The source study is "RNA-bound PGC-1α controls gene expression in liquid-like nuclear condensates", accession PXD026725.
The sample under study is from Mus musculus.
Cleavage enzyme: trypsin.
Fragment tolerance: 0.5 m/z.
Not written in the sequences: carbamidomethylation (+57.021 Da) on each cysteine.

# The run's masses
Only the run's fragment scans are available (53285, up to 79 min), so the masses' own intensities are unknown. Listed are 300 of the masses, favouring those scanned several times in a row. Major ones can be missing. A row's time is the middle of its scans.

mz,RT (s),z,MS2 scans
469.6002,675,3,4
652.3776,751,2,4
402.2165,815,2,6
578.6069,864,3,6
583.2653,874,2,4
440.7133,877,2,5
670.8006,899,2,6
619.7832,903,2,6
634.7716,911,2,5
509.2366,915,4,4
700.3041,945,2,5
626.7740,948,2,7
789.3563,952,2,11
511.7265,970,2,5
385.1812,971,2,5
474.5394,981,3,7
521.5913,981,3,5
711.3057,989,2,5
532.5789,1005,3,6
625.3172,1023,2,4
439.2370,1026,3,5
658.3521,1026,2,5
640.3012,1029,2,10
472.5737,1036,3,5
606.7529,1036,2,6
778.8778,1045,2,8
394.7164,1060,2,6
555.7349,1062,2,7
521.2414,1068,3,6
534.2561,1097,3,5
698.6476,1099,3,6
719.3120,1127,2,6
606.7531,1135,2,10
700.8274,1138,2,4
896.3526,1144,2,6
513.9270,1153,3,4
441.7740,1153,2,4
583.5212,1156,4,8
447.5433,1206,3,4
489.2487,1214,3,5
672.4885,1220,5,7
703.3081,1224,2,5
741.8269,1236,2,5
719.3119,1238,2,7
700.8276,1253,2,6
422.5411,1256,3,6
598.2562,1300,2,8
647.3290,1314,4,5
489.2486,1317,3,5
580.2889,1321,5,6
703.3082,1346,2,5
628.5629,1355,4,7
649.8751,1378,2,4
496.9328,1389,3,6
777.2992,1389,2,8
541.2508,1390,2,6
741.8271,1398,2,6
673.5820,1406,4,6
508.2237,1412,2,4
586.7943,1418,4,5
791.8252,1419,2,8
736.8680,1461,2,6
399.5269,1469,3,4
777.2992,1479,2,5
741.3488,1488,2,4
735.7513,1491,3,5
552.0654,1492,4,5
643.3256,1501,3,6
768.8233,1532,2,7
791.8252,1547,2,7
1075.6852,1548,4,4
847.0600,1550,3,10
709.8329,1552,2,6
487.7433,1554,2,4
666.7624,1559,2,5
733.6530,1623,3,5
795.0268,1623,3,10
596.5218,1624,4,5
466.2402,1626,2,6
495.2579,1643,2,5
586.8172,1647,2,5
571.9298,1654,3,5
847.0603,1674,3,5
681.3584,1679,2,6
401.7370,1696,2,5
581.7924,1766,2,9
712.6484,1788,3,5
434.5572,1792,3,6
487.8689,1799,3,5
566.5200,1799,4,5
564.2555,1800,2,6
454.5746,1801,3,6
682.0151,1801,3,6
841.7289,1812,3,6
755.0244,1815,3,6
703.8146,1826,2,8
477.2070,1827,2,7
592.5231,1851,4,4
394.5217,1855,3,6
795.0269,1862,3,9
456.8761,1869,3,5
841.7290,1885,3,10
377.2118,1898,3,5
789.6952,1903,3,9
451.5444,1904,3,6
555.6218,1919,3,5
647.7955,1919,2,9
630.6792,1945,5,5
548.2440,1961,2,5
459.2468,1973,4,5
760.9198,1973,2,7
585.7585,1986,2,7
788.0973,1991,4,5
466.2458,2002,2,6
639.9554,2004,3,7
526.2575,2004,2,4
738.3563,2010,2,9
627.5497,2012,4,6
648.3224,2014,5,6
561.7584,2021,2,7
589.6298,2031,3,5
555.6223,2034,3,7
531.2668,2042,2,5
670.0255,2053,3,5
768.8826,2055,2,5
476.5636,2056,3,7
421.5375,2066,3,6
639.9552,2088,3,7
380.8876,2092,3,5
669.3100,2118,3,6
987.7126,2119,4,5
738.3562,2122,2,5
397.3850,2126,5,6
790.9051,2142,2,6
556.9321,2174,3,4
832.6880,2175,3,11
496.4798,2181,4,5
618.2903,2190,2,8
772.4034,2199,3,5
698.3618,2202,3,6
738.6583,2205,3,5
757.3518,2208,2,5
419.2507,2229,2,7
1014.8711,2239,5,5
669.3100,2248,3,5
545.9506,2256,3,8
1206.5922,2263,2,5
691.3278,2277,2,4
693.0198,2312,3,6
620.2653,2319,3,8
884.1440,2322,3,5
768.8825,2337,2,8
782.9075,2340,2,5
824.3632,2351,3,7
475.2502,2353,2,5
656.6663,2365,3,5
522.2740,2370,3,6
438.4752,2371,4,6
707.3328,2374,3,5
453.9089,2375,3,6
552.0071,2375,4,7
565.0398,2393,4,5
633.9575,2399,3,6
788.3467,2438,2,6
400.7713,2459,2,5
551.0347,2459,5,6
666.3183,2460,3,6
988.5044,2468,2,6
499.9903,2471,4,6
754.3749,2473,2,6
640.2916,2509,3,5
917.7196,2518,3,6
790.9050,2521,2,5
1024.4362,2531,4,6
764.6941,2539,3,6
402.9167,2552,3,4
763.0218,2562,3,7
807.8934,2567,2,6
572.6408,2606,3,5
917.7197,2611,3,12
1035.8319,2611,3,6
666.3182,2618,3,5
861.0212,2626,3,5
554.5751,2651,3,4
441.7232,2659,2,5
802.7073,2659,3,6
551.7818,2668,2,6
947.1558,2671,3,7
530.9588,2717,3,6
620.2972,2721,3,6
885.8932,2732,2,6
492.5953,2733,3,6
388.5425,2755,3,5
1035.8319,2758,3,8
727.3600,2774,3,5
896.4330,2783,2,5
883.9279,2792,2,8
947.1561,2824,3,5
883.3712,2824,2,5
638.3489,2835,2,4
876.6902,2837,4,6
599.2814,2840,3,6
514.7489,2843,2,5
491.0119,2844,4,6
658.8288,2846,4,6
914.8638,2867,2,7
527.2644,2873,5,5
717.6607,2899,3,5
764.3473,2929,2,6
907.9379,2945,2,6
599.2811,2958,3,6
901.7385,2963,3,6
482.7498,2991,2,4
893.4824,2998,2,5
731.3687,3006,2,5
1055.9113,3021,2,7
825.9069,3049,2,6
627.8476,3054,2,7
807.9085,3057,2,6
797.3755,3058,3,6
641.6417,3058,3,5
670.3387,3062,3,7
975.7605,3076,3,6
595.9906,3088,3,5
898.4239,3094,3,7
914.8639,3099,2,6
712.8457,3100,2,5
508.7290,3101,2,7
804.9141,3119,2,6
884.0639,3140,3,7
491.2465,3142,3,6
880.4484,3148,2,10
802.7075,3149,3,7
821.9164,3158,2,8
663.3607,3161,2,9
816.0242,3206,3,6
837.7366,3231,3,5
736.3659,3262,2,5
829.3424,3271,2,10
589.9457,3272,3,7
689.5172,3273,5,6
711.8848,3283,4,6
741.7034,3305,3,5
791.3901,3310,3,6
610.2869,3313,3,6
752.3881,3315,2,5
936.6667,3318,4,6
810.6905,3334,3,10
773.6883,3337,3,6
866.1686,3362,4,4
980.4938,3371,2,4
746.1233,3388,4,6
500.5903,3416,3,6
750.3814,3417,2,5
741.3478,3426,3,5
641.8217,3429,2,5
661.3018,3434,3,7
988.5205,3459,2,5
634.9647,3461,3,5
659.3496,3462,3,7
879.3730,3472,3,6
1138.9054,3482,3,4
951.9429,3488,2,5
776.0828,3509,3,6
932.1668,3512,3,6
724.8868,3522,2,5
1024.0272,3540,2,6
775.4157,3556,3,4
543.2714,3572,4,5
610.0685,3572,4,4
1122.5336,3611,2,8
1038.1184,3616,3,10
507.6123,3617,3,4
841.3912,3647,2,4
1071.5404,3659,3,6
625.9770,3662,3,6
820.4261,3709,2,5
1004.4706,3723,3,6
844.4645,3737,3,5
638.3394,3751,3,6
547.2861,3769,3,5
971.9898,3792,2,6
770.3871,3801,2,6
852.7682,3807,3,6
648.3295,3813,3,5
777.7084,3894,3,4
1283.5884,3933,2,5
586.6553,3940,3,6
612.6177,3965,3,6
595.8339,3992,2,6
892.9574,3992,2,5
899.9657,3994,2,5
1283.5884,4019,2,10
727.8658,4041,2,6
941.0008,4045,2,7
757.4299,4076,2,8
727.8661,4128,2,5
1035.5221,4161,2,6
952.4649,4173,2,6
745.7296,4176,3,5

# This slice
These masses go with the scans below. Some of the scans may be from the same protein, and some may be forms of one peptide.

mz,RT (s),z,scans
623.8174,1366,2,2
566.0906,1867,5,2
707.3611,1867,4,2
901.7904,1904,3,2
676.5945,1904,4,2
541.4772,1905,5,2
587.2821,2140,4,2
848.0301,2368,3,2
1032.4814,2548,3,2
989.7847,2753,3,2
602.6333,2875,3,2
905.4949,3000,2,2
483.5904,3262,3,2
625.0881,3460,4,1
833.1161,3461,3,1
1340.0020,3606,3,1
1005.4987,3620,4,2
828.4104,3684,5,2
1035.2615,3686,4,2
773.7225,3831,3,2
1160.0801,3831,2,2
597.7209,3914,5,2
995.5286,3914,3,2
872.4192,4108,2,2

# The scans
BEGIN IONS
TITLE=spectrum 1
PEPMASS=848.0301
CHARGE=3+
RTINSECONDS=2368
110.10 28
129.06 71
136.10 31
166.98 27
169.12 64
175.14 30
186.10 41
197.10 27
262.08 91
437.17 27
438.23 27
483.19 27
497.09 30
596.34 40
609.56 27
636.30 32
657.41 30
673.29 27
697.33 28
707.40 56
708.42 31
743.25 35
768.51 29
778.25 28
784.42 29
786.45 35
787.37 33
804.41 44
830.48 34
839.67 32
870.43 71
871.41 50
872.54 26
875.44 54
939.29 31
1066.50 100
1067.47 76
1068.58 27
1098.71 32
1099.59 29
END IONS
Proposed sequence: GQNTDSAEQSQGSDAPVYAMQDSR
How sure: very likely, 90%
Source protein: Xin actin-binding repeat-containing protein 1 (Xirp1, O70373)
Fragment assignments:
m/z 136.10: Imm-Y
m/z 169.12: b2-NH3+
m/z 175.14: y1+
m/z 186.10: b2+
m/z 262.08: y2+
m/z 636.30: y5+
m/z 707.40: y6+
m/z 708.42: y6+ isotope
m/z 778.25: b16-H2O++
m/z 870.43: y7+
m/z 871.41: y7+ isotope
m/z 1066.50: y9+
m/z 1067.47: y9+ isotope

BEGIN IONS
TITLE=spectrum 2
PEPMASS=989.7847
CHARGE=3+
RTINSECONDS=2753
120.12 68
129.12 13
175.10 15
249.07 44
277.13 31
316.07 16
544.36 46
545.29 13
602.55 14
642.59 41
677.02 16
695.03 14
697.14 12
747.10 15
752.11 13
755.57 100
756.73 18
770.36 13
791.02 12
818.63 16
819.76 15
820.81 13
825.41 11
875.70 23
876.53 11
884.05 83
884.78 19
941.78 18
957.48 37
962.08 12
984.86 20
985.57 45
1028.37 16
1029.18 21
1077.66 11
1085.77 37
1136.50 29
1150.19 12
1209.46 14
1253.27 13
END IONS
Proposed sequence: FEEGSFTNSSDQEPEGLRPSGGDVQAAR
How sure: near certain, 99%
Source protein: Xin actin-binding repeat-containing protein 1 (Xirp1, O70373)
Fragment assignments:
m/z 120.12: Imm-F
m/z 175.10: y1+
m/z 249.07: a2+
m/z 277.13: b2+
m/z 544.36: y5+
m/z 545.29: y5+ isotope
m/z 642.59: y13++
m/z 697.14: b6+
m/z 755.57: y15++
m/z 770.36: a7+
m/z 884.05: y17++
m/z 941.78: y18++
m/z 957.48: y10+
m/z 984.86: y19++
m/z 1028.37: y20++
m/z 1085.77: y21++
m/z 1136.50: y22++
m/z 1253.27: y24++ or b24-H2O++

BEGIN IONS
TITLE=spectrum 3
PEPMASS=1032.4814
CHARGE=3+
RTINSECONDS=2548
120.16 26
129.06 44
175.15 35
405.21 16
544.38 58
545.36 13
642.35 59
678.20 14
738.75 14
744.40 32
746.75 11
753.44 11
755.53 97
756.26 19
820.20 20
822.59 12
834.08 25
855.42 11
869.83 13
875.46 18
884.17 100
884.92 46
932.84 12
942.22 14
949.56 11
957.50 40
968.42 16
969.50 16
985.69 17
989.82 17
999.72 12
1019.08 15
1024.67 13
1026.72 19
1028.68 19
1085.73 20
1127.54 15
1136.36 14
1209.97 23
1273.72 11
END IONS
Relative to scan 2, this peptide measures about 128.09 Da heavier. Shared peaks include scan 2's y1+, y5+, y10+, y15++, y17++, y20++, y21++ and y22++. Moved by the same mass: scan 2's b2+ to 405.21 (b3+ here).
Proposed sequence: KFEEGSFTNSSDQEPEGLRPSGGDVQAAR
How sure: very likely, 90%
Source protein: Xin actin-binding repeat-containing protein 1 (Xirp1, O70373)
Fragment assignments:
m/z 120.16: Imm-F
m/z 175.15: y1+
m/z 405.21: b3+
m/z 544.38: y5+
m/z 545.36: y5+ isotope
m/z 642.35: y13++ or y6-NH3+
m/z 678.20: b6+
m/z 755.53: y15++
m/z 820.20: y16++
m/z 884.17: y17++
m/z 957.50: y10+
m/z 989.82: y28+++
m/z 1026.72: p-H2O+++
m/z 1028.68: y20++
m/z 1085.73: y21++
m/z 1127.54: b10+
m/z 1136.36: y22++
m/z 1209.97: y23++ or b23-H2O++

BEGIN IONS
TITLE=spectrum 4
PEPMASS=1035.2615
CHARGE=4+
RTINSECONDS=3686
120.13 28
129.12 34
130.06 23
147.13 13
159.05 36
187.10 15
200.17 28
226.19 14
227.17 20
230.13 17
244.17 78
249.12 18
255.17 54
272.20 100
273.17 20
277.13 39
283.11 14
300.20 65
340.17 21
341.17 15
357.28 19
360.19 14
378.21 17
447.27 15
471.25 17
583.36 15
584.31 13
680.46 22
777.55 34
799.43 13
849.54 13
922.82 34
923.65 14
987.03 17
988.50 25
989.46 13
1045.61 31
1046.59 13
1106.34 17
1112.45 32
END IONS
Proposed sequence: WLFETQPLEMIHQQEQQKPEEEEGKGPGGPPPELPK
How sure: very likely, 90%
Source protein: Xin actin-binding repeat-containing protein 1 (Xirp1, O70373)
Fragment assignments:
m/z 120.13: Imm-F
m/z 129.12: y1-H2O+
m/z 147.13: y1+
m/z 159.05: Imm-W
m/z 226.19: y2-H2O+
m/z 227.17: y2-NH3+
m/z 244.17: y2+
m/z 272.20: a2+
m/z 300.20: b2+
m/z 357.28: y3+
m/z 447.27: b3+
m/z 583.36: y5+
m/z 680.46: y6+
m/z 777.55: y7+
m/z 922.82: y18++
m/z 988.50: y10+
m/z 989.46: y10+ isotope
m/z 1045.61: y11+
m/z 1046.59: y11+ isotope

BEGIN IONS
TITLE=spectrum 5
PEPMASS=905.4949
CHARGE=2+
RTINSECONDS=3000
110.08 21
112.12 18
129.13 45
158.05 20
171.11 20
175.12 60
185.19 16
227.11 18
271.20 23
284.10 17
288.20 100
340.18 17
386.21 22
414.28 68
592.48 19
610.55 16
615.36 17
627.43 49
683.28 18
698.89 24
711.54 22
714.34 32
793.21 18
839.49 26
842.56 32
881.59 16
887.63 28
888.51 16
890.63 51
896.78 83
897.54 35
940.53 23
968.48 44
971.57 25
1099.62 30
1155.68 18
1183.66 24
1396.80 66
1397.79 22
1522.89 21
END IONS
Proposed sequence: LGSRPSIQEQSPLELR
How sure: near certain, 99%
Source protein: Xin actin-binding repeat-containing protein 1 (Xirp1, O70373)
Fragment assignments:
m/z 158.05: y1-NH3+
m/z 171.11: b2+
m/z 175.12: y1+
m/z 271.20: y2-NH3+
m/z 288.20: y2+
m/z 386.21: a4+
m/z 414.28: b4+
m/z 592.48: b11++
m/z 627.43: y5+
m/z 698.89: y12++
m/z 711.54: b7+
m/z 714.34: y6+
m/z 839.49: b8+
m/z 842.56: y7+
m/z 896.78: p-H2O++
m/z 940.53: a9+
m/z 968.48: b9+
m/z 971.57: y8+
m/z 1099.62: y9+
m/z 1155.68: a11+
m/z 1183.66: b11+
m/z 1396.80: y12+
m/z 1397.79: y12+ isotope
m/z 1522.89: b14+

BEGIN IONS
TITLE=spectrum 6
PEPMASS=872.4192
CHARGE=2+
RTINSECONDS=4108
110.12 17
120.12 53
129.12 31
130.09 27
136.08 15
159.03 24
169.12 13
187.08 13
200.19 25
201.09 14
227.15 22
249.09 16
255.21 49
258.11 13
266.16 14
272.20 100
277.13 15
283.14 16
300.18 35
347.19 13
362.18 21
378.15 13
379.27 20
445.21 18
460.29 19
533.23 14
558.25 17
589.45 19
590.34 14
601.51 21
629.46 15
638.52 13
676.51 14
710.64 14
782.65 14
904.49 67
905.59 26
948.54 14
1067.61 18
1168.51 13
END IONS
Proposed sequence: WLFETYPMSELAEK
How sure: near certain, 99%
Source protein: Xin actin-binding repeat-containing protein 1 (Xirp1, O70373)
Fragment assignments:
m/z 120.12: Imm-F
m/z 129.12: y1-H2O+
m/z 136.08: Imm-Y
m/z 258.11: y2-H2O+
m/z 272.20: a2+
m/z 283.14: b2-NH3+
m/z 300.18: b2+
m/z 347.19: y3+
m/z 460.29: y4+
m/z 558.25: b4-H2O+
m/z 589.45: y5+
m/z 676.51: y6+
m/z 904.49: y8+
m/z 905.59: y8+ isotope
m/z 1067.61: y9+
m/z 1168.51: y10+

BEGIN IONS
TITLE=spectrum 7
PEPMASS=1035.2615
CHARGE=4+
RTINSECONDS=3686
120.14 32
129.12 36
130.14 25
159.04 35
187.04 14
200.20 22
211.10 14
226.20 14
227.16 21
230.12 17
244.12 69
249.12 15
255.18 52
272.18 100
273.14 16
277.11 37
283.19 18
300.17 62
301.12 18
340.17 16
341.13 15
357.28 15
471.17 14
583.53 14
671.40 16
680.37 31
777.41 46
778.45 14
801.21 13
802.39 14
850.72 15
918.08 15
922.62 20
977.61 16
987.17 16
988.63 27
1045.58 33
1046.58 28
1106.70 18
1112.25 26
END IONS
The same precursor as scan 4 and at about the same time. Shared peaks include that scan's b2+, y2+, y3+, y6+, y7+, y10+, y11+ and y18++.
Proposed sequence: WLFETQPLEMIHQQEQQKPEEEEGKGPGGPPPELPK
How sure: very likely, 90%
Source protein: Xin actin-binding repeat-containing protein 1 (Xirp1, O70373)
Fragment assignments:
m/z 120.14: Imm-F
m/z 129.12: y1-H2O+
m/z 159.04: Imm-W
m/z 226.20: y2-H2O+
m/z 227.16: y2-NH3+
m/z 244.12: y2+
m/z 272.18: a2+
m/z 300.17: b2+
m/z 340.17: y3-NH3+
m/z 357.28: y3+
m/z 680.37: y6+
m/z 777.41: y7+
m/z 778.45: y7+ isotope
m/z 922.62: y18++
m/z 977.61: y19-H2O++
m/z 988.63: y10+
m/z 1045.58: y11+
m/z 1112.25: y30+++

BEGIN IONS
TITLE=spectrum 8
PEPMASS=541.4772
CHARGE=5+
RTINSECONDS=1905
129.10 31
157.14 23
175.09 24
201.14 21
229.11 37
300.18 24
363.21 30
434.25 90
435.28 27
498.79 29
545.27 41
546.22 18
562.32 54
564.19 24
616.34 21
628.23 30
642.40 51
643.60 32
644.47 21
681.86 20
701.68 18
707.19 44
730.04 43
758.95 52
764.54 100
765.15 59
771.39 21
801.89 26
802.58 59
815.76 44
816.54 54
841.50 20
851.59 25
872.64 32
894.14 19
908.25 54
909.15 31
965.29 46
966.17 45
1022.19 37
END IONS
Proposed sequence: LDAIGDHERPAAREPVSGGNVQATSR
How sure: near certain, 99%
Source protein: Xin actin-binding repeat-containing protein 1 (Xirp1, O70373)
Fragment assignments:
m/z 157.14: y1-H2O+
m/z 175.09: y1+
m/z 201.14: a2+
m/z 229.11: b2+
m/z 300.18: b3+
m/z 363.21: y3+
m/z 434.25: y4+
m/z 435.28: y4+ isotope
m/z 562.32: y5+
m/z 681.86: b20+++
m/z 701.68: b13++ or y20-NH3+++
m/z 707.19: y20+++
m/z 765.15: y15++
m/z 851.59: b8+
m/z 908.25: b17++
m/z 965.29: b19++
m/z 1022.19: b20++

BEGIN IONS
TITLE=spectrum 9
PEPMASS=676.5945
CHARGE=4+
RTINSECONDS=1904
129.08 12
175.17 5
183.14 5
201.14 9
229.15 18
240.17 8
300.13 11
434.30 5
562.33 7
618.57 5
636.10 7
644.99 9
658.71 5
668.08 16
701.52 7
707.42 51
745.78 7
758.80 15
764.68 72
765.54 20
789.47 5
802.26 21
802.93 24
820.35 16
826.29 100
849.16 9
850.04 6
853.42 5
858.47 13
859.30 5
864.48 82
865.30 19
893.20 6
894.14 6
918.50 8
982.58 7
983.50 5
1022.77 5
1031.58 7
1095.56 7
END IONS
Same neutral mass as scan 8, in a different charge state and at about the same time. Shared peaks include scan 8's b2+, b3+, y1+, y4+, y5+ and y20+++.
Proposed sequence: LDAIGDHERPAAREPVSGGNVQATSR
How sure: very likely, 90%
Source protein: Xin actin-binding repeat-containing protein 1 (Xirp1, O70373)
Fragment assignments:
m/z 175.17: y1+
m/z 201.14: a2+
m/z 229.15: b2+
m/z 300.13: b3+
m/z 434.30: y4+
m/z 562.33: y5+
m/z 707.42: y20+++
m/z 764.68: y22+++ or y15++
m/z 802.26: y23+++
m/z 849.16: y17++
m/z 858.47: y25-H2O+++ or y25-NH3+++
m/z 864.48: b16++
m/z 982.58: y19-H2O++

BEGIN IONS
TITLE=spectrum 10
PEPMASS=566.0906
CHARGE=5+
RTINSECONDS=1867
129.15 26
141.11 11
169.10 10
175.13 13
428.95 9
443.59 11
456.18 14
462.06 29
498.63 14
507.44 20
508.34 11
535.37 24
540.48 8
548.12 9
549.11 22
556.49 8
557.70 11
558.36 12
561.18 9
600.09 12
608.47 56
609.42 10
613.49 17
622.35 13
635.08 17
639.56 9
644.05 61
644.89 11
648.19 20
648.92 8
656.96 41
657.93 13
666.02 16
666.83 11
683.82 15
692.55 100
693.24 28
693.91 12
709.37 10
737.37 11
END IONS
Proposed sequence: QTDRHVFETESLPASNQSSGRKPVR
How sure: very likely, 90%
Source protein: Xin actin-binding repeat-containing protein 1 (Xirp1, O70373)
Fragment assignments:
m/z 175.13: y1+
m/z 507.44: b8++
m/z 608.47: y11++
m/z 622.35: b10++
m/z 644.05: y12++
m/z 666.02: b11++
m/z 692.55: y13++
m/z 737.37: b6+

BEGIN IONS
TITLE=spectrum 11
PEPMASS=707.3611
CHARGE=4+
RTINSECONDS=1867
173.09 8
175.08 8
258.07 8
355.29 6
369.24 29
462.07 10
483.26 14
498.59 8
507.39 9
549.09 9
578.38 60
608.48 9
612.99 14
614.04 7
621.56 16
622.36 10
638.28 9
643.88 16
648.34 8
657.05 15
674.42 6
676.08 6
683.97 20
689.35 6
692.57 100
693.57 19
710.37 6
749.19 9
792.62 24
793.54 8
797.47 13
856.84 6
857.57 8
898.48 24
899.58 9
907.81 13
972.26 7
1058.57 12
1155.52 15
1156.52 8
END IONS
Same neutral mass as scan 10, in a different charge state and at about the same time. Shared peaks include that scan's b8++, y1+, y11++, y12++ and y13++.
Proposed sequence: QTDRHVFETESLPASNQSSGRKPVR
How sure: very likely, 90%
Source protein: Xin actin-binding repeat-containing protein 1 (Xirp1, O70373)
Fragment assignments:
m/z 173.09: b3++
m/z 175.08: y1+
m/z 369.24: b6++
m/z 462.07: y13+++
m/z 483.26: b4-H2O+
m/z 507.39: b8++
m/z 608.48: y11++
m/z 638.28: b5+
m/z 643.88: y12++
m/z 648.34: y18+++
m/z 692.57: y13++
m/z 749.19: y14++
m/z 792.62: y15++
m/z 797.47: b14-H2O++
m/z 856.84: y16++
m/z 907.81: y17++
m/z 972.26: y18++

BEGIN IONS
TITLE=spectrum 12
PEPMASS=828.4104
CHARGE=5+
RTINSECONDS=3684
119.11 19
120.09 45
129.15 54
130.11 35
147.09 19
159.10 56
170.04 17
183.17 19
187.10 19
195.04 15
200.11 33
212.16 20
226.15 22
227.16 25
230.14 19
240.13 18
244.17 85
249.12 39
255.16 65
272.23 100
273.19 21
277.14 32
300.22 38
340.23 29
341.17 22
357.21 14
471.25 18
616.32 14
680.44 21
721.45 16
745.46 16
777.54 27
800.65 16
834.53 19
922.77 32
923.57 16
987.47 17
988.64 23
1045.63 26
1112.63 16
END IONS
The same neutral mass as scan 4, at another charge and at about the same time. The peaks in common include that scan's y1+, y2+, y3+, y6+, y7+, y10+, y11+ and y18++.
Proposed sequence: WLFETQPLEMIHQQEQQKPEEEEGKGPGGPPPELPK
How sure: very likely, 90%
Source protein: Xin actin-binding repeat-containing protein 1 (Xirp1, O70373)
Fragment assignments:
m/z 120.09: Imm-F
m/z 129.15: y1-H2O+
m/z 147.09: y1+
m/z 159.10: Imm-W
m/z 226.15: y2-H2O+
m/z 227.16: y2-NH3+
m/z 244.17: y2+
m/z 272.23: a2+
m/z 300.22: b2+
m/z 340.23: y3-NH3+
m/z 357.21: y3+
m/z 680.44: y6+
m/z 777.54: y7+
m/z 834.53: y8+
m/z 922.77: y18++
m/z 988.64: y10+
m/z 1045.63: y11+

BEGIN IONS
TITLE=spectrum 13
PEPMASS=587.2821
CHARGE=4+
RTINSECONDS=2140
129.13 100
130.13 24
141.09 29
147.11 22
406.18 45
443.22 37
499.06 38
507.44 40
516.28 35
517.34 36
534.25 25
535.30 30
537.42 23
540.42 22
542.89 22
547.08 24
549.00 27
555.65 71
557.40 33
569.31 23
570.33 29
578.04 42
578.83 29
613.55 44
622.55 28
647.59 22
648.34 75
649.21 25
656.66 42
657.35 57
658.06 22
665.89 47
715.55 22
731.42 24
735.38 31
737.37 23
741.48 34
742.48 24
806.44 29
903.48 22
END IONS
Against scan 10, this peptide measures about 480.32 Da lighter. Shared peaks include that scan's b6+, b8++, b10++ and b11++.
Proposed sequence: QTDRHVFETESLPASNQSSGR
How sure: near certain, 99%
Source protein: Xin actin-binding repeat-containing protein 1 (Xirp1, O70373)
Fragment assignments:
m/z 406.18: y4+
m/z 507.44: b8++
m/z 534.25: y5+
m/z 613.55: b10-H2O++
m/z 622.55: b10++
m/z 648.34: y6+
m/z 649.21: y6+ isotope
m/z 665.89: b11++
m/z 735.38: y7+
m/z 737.37: b6+
m/z 806.44: y8+
m/z 903.48: y9+

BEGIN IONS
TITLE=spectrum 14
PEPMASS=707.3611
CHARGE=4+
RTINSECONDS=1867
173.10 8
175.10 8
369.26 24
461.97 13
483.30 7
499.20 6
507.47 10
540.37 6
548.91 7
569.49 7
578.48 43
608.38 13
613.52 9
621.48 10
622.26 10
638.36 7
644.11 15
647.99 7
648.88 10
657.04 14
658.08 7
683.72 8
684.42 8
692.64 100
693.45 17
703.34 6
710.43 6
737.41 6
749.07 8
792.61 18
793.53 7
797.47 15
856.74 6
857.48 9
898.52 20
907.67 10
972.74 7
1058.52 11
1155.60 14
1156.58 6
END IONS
The same precursor as scan 11 and at about the same time. Recurring here: scan 11's y1+, y11++, y12++, y13++, y13+++, y14++, y15++ and y17++.
Proposed sequence: QTDRHVFETESLPASNQSSGRKPVR
How sure: near certain, 99%
Source protein: Xin actin-binding repeat-containing protein 1 (Xirp1, O70373)
Fragment assignments:
m/z 173.10: b3++
m/z 175.10: y1+
m/z 369.26: b6++
m/z 461.97: y13+++
m/z 483.30: b4-H2O+
m/z 499.20: y4+
m/z 507.47: b8++
m/z 608.38: y11++
m/z 622.26: b10++
m/z 638.36: b5+
m/z 644.11: y12++
m/z 692.64: y13++
m/z 737.41: b6+
m/z 749.07: y14++
m/z 792.61: y15++
m/z 797.47: b14-H2O++
m/z 907.67: y17++
m/z 1155.60: b21-H2O++

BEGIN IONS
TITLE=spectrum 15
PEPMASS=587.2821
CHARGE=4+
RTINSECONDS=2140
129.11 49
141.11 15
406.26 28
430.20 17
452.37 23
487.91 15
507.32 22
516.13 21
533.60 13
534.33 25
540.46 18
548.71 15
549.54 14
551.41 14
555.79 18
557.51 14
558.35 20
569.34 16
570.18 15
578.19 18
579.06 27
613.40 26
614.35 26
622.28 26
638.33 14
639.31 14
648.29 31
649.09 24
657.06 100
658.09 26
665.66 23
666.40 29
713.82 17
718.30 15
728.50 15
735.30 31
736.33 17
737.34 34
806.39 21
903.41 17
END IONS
Same precursor as scan 13 and at about the same time. Recurring here: scan 13's b10++, b11++, y4+, y5+, y6+, y7+, y8+ and y9+.
Proposed sequence: QTDRHVFETESLPASNQSSGR
How sure: near certain, 99%
Source protein: Xin actin-binding repeat-containing protein 1 (Xirp1, O70373)
Fragment assignments:
m/z 406.26: y4+
m/z 452.37: y9++
m/z 507.32: b8++
m/z 534.33: y5+
m/z 613.40: b10-H2O++
m/z 622.28: b10++
m/z 638.33: b5+
m/z 648.29: y6+
m/z 657.06: b11-H2O++
m/z 665.66: b11++
m/z 718.30: y7-NH3+
m/z 735.30: y7+
m/z 736.33: y7+ isotope
m/z 737.34: b6+
m/z 806.39: y8+
m/z 903.41: y9+

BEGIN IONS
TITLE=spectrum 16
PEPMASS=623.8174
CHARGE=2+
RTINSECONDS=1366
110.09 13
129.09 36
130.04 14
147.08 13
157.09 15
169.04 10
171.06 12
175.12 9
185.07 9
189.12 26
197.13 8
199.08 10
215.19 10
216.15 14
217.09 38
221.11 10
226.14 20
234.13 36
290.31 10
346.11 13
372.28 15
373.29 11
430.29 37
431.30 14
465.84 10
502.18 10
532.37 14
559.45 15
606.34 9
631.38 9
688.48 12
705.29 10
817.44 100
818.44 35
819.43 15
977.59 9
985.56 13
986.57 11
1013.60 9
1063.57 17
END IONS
Proposed sequence: RESEVTDPVSK
How sure: near certain, 99%
Source protein: Xin actin-binding repeat-containing protein 1 (Xirp1, O70373)
Fragment assignments:
m/z 129.09: a1+
m/z 147.08: y1+
m/z 216.15: y2-H2O+
m/z 217.09: y2-NH3+
m/z 234.13: y2+
m/z 430.29: y4+
m/z 431.30: y4+ isotope
m/z 502.18: b4+
m/z 817.44: b7+
m/z 818.44: b7+ isotope
m/z 985.56: a9+
m/z 1013.60: b9+

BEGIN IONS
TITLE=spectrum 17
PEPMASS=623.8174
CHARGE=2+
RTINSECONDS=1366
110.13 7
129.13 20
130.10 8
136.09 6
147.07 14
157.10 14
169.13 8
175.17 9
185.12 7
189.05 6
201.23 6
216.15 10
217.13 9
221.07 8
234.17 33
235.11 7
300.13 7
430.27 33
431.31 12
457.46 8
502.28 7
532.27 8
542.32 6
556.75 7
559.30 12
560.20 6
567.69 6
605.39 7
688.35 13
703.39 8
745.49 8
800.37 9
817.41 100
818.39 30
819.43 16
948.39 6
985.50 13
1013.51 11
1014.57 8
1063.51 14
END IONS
Same precursor as scan 16 and at about the same time. Shared peaks include that scan's b4+, b7+, b9+, y1+, y2+ and y4+.
Proposed sequence: RESEVTDPVSK
How sure: near certain, 99%
Source protein: Xin actin-binding repeat-containing protein 1 (Xirp1, O70373)
Fragment assignments:
m/z 129.13: a1+ or y1-H2O+
m/z 147.07: y1+
m/z 216.15: y2-H2O+
m/z 234.17: y2+
m/z 430.27: y4+
m/z 431.31: y4+ isotope
m/z 502.28: b4+
m/z 745.49: y7+
m/z 800.37: b7-NH3+
m/z 817.41: b7+
m/z 818.39: b7+ isotope
m/z 985.50: a9+
m/z 1013.51: b9+
m/z 1014.57: b9+ isotope

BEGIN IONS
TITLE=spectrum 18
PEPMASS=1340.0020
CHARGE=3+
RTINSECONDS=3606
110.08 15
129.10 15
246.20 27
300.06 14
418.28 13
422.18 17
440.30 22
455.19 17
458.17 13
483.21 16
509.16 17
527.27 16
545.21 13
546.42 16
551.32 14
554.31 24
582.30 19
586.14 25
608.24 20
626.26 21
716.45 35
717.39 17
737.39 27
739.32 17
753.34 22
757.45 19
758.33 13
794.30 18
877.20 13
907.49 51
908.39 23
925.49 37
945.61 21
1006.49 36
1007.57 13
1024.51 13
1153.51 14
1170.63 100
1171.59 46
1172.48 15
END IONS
Proposed sequence: VGHQEGEGLVTECLPSN(deam)GTSVLPLSQGVPQNDGLKGDVK via the M+1 peak
How sure: toss-up, 55%
Other possibilities: VGHQEGEGLVTECLPSNGTSVLPLSQGVPQ(deam)NDGLKGDVK via the M+1 peak (long shot, 15%); VGHQEGEGLVTECLPSNGTSVLPLSQGVPQN(deam)DGLKGDVK via the M+1 peak (long shot, 10%); VGHQEGEGLVTECLPSNGTSVLPLSQ(deam)GVPQNDGLKGDVK via the M+1 peak (long shot, 10%)
Source protein: Xin actin-binding repeat-containing protein 1 (Xirp1, O70373)
Fragment assignments for the first candidate:
m/z 110.08: Imm-H
m/z 129.10: a2+ or y1-H2O+
m/z 246.20: y2+
m/z 418.28: y4+
m/z 422.18: b4+
m/z 546.42: y5+
m/z 551.32: b5+
m/z 554.31: b11++
m/z 608.24: b6+
m/z 716.45: y7+
m/z 717.39: y7+ isotope
m/z 737.39: b7+ or y22+++
m/z 794.30: b8+
m/z 907.49: b9+
m/z 908.39: b9+ isotope
m/z 945.61: y9+
m/z 1006.49: b10+
m/z 1007.57: b10+ isotope
m/z 1153.51: y11-NH3+ or y23-H2O++
m/z 1170.63: y11+
m/z 1171.59: y11+ isotope

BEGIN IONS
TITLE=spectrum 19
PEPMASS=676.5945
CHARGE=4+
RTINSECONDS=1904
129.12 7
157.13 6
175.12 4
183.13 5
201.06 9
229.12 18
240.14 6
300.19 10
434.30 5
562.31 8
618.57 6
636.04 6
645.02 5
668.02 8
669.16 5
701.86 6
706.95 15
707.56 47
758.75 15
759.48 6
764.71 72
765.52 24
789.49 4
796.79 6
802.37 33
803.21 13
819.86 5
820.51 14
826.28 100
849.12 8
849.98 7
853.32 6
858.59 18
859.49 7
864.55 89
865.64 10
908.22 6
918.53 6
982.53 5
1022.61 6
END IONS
Same precursor as scan 9 and at about the same time. Shared peaks include scan 9's b2+, b3+, b16++, y1+, y4+, y5+, y17++ and y23+++.
Proposed sequence: LDAIGDHERPAAREPVSGGNVQATSR
How sure: very likely, 90%
Source protein: Xin actin-binding repeat-containing protein 1 (Xirp1, O70373)
Fragment assignments:
m/z 157.13: y1-H2O+
m/z 175.12: y1+
m/z 201.06: a2+
m/z 229.12: b2+
m/z 300.19: b3+
m/z 434.30: y4+
m/z 562.31: y5+
m/z 701.86: b13++
m/z 758.75: y22-H2O+++ or y22-NH3+++
m/z 764.71: y22+++ or y15++
m/z 802.37: y23+++
m/z 849.12: y17++
m/z 858.59: y25-NH3+++ or y25-H2O+++
m/z 864.55: b16++
m/z 908.22: b17++
m/z 982.53: y19-H2O++

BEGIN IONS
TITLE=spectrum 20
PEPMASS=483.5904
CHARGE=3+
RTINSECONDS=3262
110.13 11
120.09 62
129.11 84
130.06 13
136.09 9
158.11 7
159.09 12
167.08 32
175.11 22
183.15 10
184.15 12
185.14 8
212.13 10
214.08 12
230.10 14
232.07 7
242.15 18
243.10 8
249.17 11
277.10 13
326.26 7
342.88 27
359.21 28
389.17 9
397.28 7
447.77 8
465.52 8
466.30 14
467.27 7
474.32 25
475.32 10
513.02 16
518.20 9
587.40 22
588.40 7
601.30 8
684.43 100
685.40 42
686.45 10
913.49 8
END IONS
Proposed sequence: QMFETKPLDALR
How sure: near certain, 99%
Source protein: Xin actin-binding repeat-containing protein 1 (Xirp1, O70373)
Fragment assignments:
m/z 120.09: Imm-F
m/z 158.11: y1-NH3+
m/z 175.11: y1+
m/z 232.07: a2+
m/z 242.15: b2-H2O+
m/z 342.88: y6++
m/z 359.21: y3+
m/z 389.17: b3-H2O+
m/z 397.28: y10+++
m/z 474.32: y4+
m/z 475.32: y4+ isotope
m/z 513.02: y9-H2O++
m/z 518.20: b4-H2O+
m/z 587.40: y5+
m/z 588.40: y5+ isotope
m/z 684.43: y6+
m/z 685.40: y6+ isotope
m/z 913.49: y8+

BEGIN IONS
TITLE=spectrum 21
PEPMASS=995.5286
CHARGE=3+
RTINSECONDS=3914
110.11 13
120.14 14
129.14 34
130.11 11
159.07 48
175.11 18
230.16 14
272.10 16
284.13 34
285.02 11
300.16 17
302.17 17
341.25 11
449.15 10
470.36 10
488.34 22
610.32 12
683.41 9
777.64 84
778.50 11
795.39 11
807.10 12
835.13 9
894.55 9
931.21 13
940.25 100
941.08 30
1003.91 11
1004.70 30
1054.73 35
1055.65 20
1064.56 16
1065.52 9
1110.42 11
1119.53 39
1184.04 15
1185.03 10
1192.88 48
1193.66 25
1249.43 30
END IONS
Proposed sequence: STLWLFETKPLDAFRDQVQVGHLQR
How sure: near certain, 99%
Source protein: Xin actin-binding repeat-containing protein 1 (Xirp1, O70373)
Fragment assignments:
m/z 110.11: Imm-H
m/z 120.14: Imm-F
m/z 159.07: Imm-W
m/z 175.11: y1+
m/z 284.13: b3-H2O+
m/z 302.17: b3+
m/z 470.36: b4-H2O+
m/z 488.34: b4+
m/z 610.32: y5+
m/z 777.64: y13++
m/z 835.13: y14++
m/z 894.55: b15-H2O++
m/z 931.21: y16-H2O++
m/z 940.25: y16++
m/z 1003.91: y17++
m/z 1054.73: y18++
m/z 1064.56: y9+
m/z 1065.52: y9+ isotope
m/z 1119.53: y19++
m/z 1192.88: y20++
m/z 1249.43: y21++

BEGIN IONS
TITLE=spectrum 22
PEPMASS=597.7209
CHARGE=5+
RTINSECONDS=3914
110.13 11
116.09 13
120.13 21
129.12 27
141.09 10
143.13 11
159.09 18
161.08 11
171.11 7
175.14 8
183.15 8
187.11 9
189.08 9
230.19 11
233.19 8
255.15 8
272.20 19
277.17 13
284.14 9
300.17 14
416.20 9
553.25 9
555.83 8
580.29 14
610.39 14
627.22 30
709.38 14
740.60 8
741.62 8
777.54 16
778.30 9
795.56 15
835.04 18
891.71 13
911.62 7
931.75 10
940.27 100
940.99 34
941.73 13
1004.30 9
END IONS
Same neutral mass as scan 21, at another charge and at about the same time. The peaks in common include that scan's y1+, y5+, y13++, y14++, y16++ and y17++.
Proposed sequence: STLWLFETKPLDAFRDQVQVGHLQR
How sure: near certain, 99%
Source protein: Xin actin-binding repeat-containing protein 1 (Xirp1, O70373)
Fragment assignments:
m/z 110.13: Imm-H
m/z 120.13: Imm-F
m/z 159.09: Imm-W
m/z 161.08: a2+
m/z 171.11: b2-H2O+
m/z 175.14: y1+
m/z 189.08: b2+
m/z 277.17: y4++
m/z 284.14: b3-H2O+
m/z 416.20: y3+
m/z 553.25: y4+
m/z 610.39: y5+
m/z 627.22: y16+++
m/z 709.38: y6+
m/z 777.54: y13++
m/z 795.56: y20+++
m/z 835.04: y14++
m/z 891.71: y15++
m/z 940.27: y16++
m/z 1004.30: y17++

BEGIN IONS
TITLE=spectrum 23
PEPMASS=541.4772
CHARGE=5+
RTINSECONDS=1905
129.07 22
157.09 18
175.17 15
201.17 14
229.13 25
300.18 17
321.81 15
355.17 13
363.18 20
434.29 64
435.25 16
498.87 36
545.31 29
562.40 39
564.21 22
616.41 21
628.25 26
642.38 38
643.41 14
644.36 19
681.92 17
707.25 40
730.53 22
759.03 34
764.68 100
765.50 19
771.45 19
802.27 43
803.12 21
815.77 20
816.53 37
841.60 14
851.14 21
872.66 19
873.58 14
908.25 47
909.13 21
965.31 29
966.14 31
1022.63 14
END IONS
Same precursor as scan 8 and at about the same time. Recurring here: scan 8's b17++, b19++, b20+++, y1+, y3+, y4+, y5+ and y20+++.
Proposed sequence: LDAIGDHERPAAREPVSGGNVQATSR
How sure: very likely, 90%
Source protein: Xin actin-binding repeat-containing protein 1 (Xirp1, O70373)
Fragment assignments:
m/z 157.09: y1-H2O+
m/z 175.17: y1+
m/z 201.17: a2+
m/z 229.13: b2+
m/z 300.18: b3+
m/z 363.18: y3+
m/z 434.29: y4+
m/z 435.25: y4+ isotope
m/z 545.31: y5-NH3+
m/z 562.40: y5+
m/z 642.38: y13-H2O++
m/z 644.36: y6-NH3+
m/z 681.92: b20+++
m/z 707.25: y20+++
m/z 764.68: y22+++ or y15++
m/z 802.27: y23+++
m/z 908.25: b17++
m/z 965.31: b19++

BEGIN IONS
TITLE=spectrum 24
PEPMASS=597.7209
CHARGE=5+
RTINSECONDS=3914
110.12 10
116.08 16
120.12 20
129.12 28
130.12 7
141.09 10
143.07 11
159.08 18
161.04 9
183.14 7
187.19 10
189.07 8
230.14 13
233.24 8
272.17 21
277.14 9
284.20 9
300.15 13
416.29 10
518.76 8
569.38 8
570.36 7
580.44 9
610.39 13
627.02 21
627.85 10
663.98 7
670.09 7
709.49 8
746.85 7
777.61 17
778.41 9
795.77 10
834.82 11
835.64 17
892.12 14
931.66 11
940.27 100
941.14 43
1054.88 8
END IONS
The same precursor as scan 22 and at about the same time. Recurring here: scan 22's y4++, y5+, y6+, y13++, y14++, y16++, y16+++ and y20+++.
Proposed sequence: STLWLFETKPLDAFRDQVQVGHLQR
How sure: near certain, 99%
Source protein: Xin actin-binding repeat-containing protein 1 (Xirp1, O70373)
Fragment assignments:
m/z 110.12: Imm-H
m/z 120.12: Imm-F
m/z 159.08: Imm-W
m/z 161.04: a2+
m/z 189.07: b2+
m/z 277.14: y4++
m/z 284.20: b3-H2O+
m/z 416.29: y3+
m/z 518.76: y13+++
m/z 610.39: y5+
m/z 627.02: y16+++
m/z 670.09: y17+++
m/z 709.49: y6+
m/z 746.85: y19+++
m/z 777.61: y13++
m/z 795.77: y20+++
m/z 834.82: y14++
m/z 940.27: y16++
m/z 1054.88: y18++

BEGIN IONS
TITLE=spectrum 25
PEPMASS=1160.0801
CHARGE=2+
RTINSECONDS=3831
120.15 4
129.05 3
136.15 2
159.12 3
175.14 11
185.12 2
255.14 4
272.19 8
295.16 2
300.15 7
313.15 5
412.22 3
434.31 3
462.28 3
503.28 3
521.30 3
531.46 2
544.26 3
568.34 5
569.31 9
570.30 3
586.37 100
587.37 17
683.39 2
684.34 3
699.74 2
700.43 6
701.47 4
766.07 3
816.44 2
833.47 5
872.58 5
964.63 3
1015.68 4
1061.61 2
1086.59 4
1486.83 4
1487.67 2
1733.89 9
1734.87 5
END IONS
Proposed sequence: WLFETRPLDAFNQDPSQVR
How sure: very likely, 90%
Source protein: Xin actin-binding repeat-containing protein 1 (Xirp1, O70373)
Fragment assignments:
m/z 120.15: Imm-F
m/z 175.14: y1+
m/z 272.19: a2+
m/z 300.15: b2+
m/z 568.34: y5-H2O+
m/z 569.31: y5-NH3+
m/z 570.30: y5-NH3+ isotope
m/z 586.37: y5+
m/z 587.37: y5+ isotope
m/z 683.39: y6-H2O+
m/z 684.34: y6-NH3+
m/z 816.44: b6-NH3+
m/z 833.47: b6+
m/z 872.58: y15++
m/z 1015.68: a8+
m/z 1486.83: y13+
m/z 1487.67: y13+ isotope
m/z 1733.89: b14+
m/z 1734.87: b14+ isotope

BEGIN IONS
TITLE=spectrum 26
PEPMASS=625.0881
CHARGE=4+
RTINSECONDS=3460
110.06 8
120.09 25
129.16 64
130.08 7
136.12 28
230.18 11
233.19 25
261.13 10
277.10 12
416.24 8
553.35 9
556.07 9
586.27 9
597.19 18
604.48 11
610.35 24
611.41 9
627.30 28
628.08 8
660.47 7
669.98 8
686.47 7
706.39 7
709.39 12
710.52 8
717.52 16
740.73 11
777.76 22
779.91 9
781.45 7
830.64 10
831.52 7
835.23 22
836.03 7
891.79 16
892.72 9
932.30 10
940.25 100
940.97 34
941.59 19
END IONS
Compared with scan 21, this peptide measures about 487.24 Da lighter. The peaks in common include scan 21's y5+, y13++, y14++ and y16++.
Proposed sequence: LFETKPLDAFRDQVQVGHLQR
How sure: near certain, 99%
Source protein: Xin actin-binding repeat-containing protein 1 (Xirp1, O70373)
Fragment assignments:
m/z 110.06: Imm-H
m/z 120.09: Imm-F
m/z 233.19: a2+
m/z 261.13: b2+
m/z 277.10: y4++
m/z 416.24: y3+
m/z 553.35: y4+
m/z 597.19: b15+++
m/z 610.35: y5+
m/z 611.41: y5+ isotope
m/z 627.30: y16+++
m/z 669.98: y17+++
m/z 709.39: y6+
m/z 717.52: b12++
m/z 777.76: y13++
m/z 781.45: b13++
m/z 835.23: y14++
m/z 891.79: y15++
m/z 940.25: y16++

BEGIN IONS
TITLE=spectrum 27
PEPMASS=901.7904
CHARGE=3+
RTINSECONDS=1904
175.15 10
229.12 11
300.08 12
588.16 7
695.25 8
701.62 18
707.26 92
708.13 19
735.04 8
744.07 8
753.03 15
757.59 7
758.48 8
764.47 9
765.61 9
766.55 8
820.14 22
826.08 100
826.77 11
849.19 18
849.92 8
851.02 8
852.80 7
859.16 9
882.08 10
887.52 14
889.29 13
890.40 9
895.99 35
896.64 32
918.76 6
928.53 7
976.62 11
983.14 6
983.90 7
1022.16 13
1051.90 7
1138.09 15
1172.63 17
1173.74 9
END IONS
Same neutral mass as scan 8, at another charge and at about the same time. Recurring here: that scan's b2+, b3+, b20++, y1+ and y20+++.
Proposed sequence: LDAIGDHERPAAREPVSGGNVQATSR
How sure: very likely, 90%
Source protein: Xin actin-binding repeat-containing protein 1 (Xirp1, O70373)
Fragment assignments:
m/z 175.15: y1+
m/z 229.12: b2+
m/z 300.08: b3+
m/z 588.16: b11++
m/z 707.26: y20+++
m/z 826.08: y24+++
m/z 849.19: y17++
m/z 889.29: y9+
m/z 890.40: y9+ isotope
m/z 895.99: p-H2O+++
m/z 976.62: y10+
m/z 1022.16: b20++
m/z 1172.63: y12+
m/z 1173.74: y12+ isotope

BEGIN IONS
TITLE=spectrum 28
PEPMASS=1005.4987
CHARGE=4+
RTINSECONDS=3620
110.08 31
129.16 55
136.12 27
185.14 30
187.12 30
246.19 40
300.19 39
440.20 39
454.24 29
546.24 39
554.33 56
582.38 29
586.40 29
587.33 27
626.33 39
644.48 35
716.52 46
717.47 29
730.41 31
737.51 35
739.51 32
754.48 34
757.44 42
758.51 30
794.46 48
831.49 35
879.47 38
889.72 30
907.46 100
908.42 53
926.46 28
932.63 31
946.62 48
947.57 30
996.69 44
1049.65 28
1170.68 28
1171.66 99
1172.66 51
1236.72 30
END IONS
Proposed sequence: VGHQEGEGLVTECLPSNGTSVLPLSQGVPQN(deam)DGLKGDVK via the M+2 peak
How sure: likely, 70%
Other possibilities: VGHQEGEGLVTECLPSN(deam)GTSVLPLSQGVPQNDGLKGDVK via the M+2 peak (long shot, 10%); VGHQEGEGLVTECLPSNGTSVLPLSQGVPQ(deam)NDGLKGDVK via the M+2 peak (long shot, 5%)
Source protein: Xin actin-binding repeat-containing protein 1 (Xirp1, O70373)
Fragment assignments for the first candidate:
m/z 110.08: Imm-H
m/z 129.16: a2+ or y1-H2O+
m/z 246.19: y2+
m/z 454.24: b9++
m/z 546.24: y5+
m/z 554.33: b11++
m/z 586.40: y11++
m/z 716.52: y7+
m/z 737.51: b7+ or y22+++
m/z 794.46: b8+
m/z 831.49: y8+
m/z 907.46: b9+
m/z 908.42: b9+ isotope
m/z 946.62: y9+
m/z 947.57: y9+ isotope
m/z 1171.66: y11+
m/z 1172.66: y11+ isotope
m/z 1236.72: b12+

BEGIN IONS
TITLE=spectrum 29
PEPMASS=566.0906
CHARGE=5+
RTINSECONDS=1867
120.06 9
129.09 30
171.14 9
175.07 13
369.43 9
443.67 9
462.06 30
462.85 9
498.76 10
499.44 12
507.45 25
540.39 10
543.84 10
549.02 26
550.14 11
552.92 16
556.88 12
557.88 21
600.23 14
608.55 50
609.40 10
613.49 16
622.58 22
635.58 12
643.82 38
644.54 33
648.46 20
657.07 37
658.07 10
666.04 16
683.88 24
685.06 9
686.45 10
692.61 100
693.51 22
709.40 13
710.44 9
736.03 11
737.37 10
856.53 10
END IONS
The same precursor as scan 10 and at about the same time. Shared peaks include scan 10's b6+, b8++, b10++, b11++, y1+, y11++, y12++ and y13++.
Proposed sequence: QTDRHVFETESLPASNQSSGRKPVR
How sure: near certain, 99%
Source protein: Xin actin-binding repeat-containing protein 1 (Xirp1, O70373)
Fragment assignments:
m/z 120.06: Imm-F
m/z 175.07: y1+
m/z 369.43: b6++
m/z 462.06: y13+++
m/z 499.44: y4+
m/z 507.45: b8++
m/z 557.88: b9++
m/z 608.55: y11++
m/z 622.58: b10++
m/z 643.82: y12++
m/z 648.46: y18+++
m/z 666.04: b11++
m/z 692.61: y13++
m/z 709.40: a6+
m/z 737.37: b6+

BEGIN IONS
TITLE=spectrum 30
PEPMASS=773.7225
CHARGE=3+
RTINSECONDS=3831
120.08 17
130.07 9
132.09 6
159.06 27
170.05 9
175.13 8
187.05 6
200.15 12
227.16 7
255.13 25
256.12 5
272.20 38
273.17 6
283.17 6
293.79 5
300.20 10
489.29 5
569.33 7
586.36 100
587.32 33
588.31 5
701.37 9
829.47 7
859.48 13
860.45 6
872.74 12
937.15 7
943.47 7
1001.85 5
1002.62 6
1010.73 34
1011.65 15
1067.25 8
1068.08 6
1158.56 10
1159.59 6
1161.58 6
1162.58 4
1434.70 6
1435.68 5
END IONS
Same neutral mass as scan 25, at another charge and at about the same time. The peaks in common include scan 25's b2+, y1+, y5+ and y15++.
Proposed sequence: WLFETRPLDAFNQDPSQVR
How sure: near certain, 99%
Source protein: Xin actin-binding repeat-containing protein 1 (Xirp1, O70373)
Fragment assignments:
m/z 120.08: Imm-F
m/z 159.06: Imm-W
m/z 175.13: y1+
m/z 272.20: a2+
m/z 283.17: b2-NH3+
m/z 293.79: y5++
m/z 300.20: b2+
m/z 489.29: y4+
m/z 569.33: y5-NH3+
m/z 586.36: y5+
m/z 587.32: y5+ isotope
m/z 701.37: y6+
m/z 829.47: y7+
m/z 872.74: y15++
m/z 937.15: y16++
m/z 943.47: y8+
m/z 1010.73: y17++
m/z 1067.25: y18++
m/z 1158.56: b9+
m/z 1159.59: b9+ isotope
m/z 1161.58: y10+
m/z 1162.58: y10+ isotope

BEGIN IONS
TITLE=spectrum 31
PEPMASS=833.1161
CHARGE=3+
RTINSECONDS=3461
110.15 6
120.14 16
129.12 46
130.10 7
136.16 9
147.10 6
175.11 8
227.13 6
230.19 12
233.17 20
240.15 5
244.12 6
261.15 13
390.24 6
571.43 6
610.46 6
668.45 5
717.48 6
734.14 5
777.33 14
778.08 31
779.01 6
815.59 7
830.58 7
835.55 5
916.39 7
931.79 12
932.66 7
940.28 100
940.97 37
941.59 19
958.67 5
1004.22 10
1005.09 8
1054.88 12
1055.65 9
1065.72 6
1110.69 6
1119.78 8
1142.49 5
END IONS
The same neutral mass as scan 26, in a different charge state and at about the same time. Shared peaks include that scan's b2+, b12++, y5+, y13++ and y16++.
Proposed sequence: LFETKPLDAFRDQVQVGHLQR
How sure: near certain, 99%
Source protein: Xin actin-binding repeat-containing protein 1 (Xirp1, O70373)
Fragment assignments:
m/z 110.15: Imm-H
m/z 120.14: Imm-F
m/z 175.11: y1+
m/z 233.17: a2+
m/z 261.15: b2+
m/z 390.24: b3+
m/z 610.46: y5+
m/z 668.45: y11++
m/z 717.48: b12++
m/z 777.33: y13++
m/z 931.79: y16-NH3++
m/z 940.28: y16++
m/z 1004.22: y17++
m/z 1054.88: y18++

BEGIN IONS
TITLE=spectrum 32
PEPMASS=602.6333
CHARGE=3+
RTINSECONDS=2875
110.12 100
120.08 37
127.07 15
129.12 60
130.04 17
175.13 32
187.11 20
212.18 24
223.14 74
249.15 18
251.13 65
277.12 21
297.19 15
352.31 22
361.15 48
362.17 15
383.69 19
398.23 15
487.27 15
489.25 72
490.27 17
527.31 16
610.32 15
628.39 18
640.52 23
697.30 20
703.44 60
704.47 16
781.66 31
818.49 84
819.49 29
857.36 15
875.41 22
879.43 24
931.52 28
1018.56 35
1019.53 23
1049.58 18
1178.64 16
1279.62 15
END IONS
Proposed sequence: HLFETCSLDTLKGER
How sure: near certain, 99%
Source protein: Xin actin-binding repeat-containing protein 1 (Xirp1, O70373)
Fragment assignments:
m/z 110.12: Imm-H
m/z 120.08: Imm-F
m/z 175.13: y1+
m/z 223.14: a2+
m/z 251.13: b2+
m/z 352.31: y6++
m/z 361.15: y3+
m/z 362.17: y3+ isotope
m/z 398.23: b3+
m/z 489.25: y4+
m/z 490.27: y4+ isotope
m/z 527.31: b4+
m/z 610.32: b5-H2O+
m/z 628.39: b5+
m/z 640.52: y11++
m/z 703.44: y6+
m/z 704.47: y6+ isotope
m/z 818.49: y7+
m/z 819.49: y7+ isotope
m/z 857.36: b7-H2O+
m/z 875.41: b7+
m/z 931.52: y8+
m/z 1018.56: y9+
m/z 1019.53: y9+ isotope
m/z 1178.64: y10+
m/z 1279.62: y11+

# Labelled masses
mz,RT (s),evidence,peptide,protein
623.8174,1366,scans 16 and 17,RESEVTDPVSK,Xirp1
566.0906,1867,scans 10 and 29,QTDRHVFETESLPASNQSSGRKPVR,Xirp1
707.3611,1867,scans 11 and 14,QTDRHVFETESLPASNQSSGRKPVR,Xirp1
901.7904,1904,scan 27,LDAIGDHERPAAREPVSGGNVQATSR,Xirp1
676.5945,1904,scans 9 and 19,LDAIGDHERPAAREPVSGGNVQATSR,Xirp1
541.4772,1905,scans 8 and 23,LDAIGDHERPAAREPVSGGNVQATSR,Xirp1
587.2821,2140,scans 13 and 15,QTDRHVFETESLPASNQSSGR,Xirp1
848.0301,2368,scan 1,GQNTDSAEQSQGSDAPVYAMQDSR,Xirp1
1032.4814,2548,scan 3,KFEEGSFTNSSDQEPEGLRPSGGDVQAAR,Xirp1
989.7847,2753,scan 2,FEEGSFTNSSDQEPEGLRPSGGDVQAAR,Xirp1
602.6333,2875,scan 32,HLFETCSLDTLKGER,Xirp1
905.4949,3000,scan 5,LGSRPSIQEQSPLELR,Xirp1
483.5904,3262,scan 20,QMFETKPLDALR,Xirp1
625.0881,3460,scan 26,LFETKPLDAFRDQVQVGHLQR,Xirp1
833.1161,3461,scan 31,LFETKPLDAFRDQVQVGHLQR,Xirp1
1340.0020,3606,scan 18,VGHQEGEGLVTECLPSN(deam)GTSVLPLSQGVPQNDGLKGDVK via the M+1 peak (uncertain),Xirp1
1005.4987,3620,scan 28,VGHQEGEGLVTECLPSNGTSVLPLSQGVPQN(deam)DGLKGDVK via the M+2 peak (uncertain),Xirp1
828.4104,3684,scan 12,WLFETQPLEMIHQQEQQKPEEEEGKGPGGPPPELPK,Xirp1
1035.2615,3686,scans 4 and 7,WLFETQPLEMIHQQEQQKPEEEEGKGPGGPPPELPK,Xirp1
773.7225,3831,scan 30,WLFETRPLDAFNQDPSQVR,Xirp1
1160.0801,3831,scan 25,WLFETRPLDAFNQDPSQVR,Xirp1
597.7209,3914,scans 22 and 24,STLWLFETKPLDAFRDQVQVGHLQR,Xirp1
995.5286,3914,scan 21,STLWLFETKPLDAFRDQVQVGHLQR,Xirp1
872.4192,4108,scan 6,WLFETYPMSELAEK,Xirp1

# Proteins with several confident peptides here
- Scans 1, 2, 3, 4, 5, 6, 7, 8, 9, 10, 11, 12, 13, 14, 15, 16, 17, 18, 19, 20, 21, 22, 23, 24, 25, 26, 27, 28, 29, 30, 31 and 32: 16 peptides of Xin actin-binding repeat-containing protein 1 (Xirp1, O70373). These scans cover residues 103-169, 203-218, 271-289, 347-361, 380-443, 471-494, 556-591, 600-624 and 661-685 of its 1129 residues.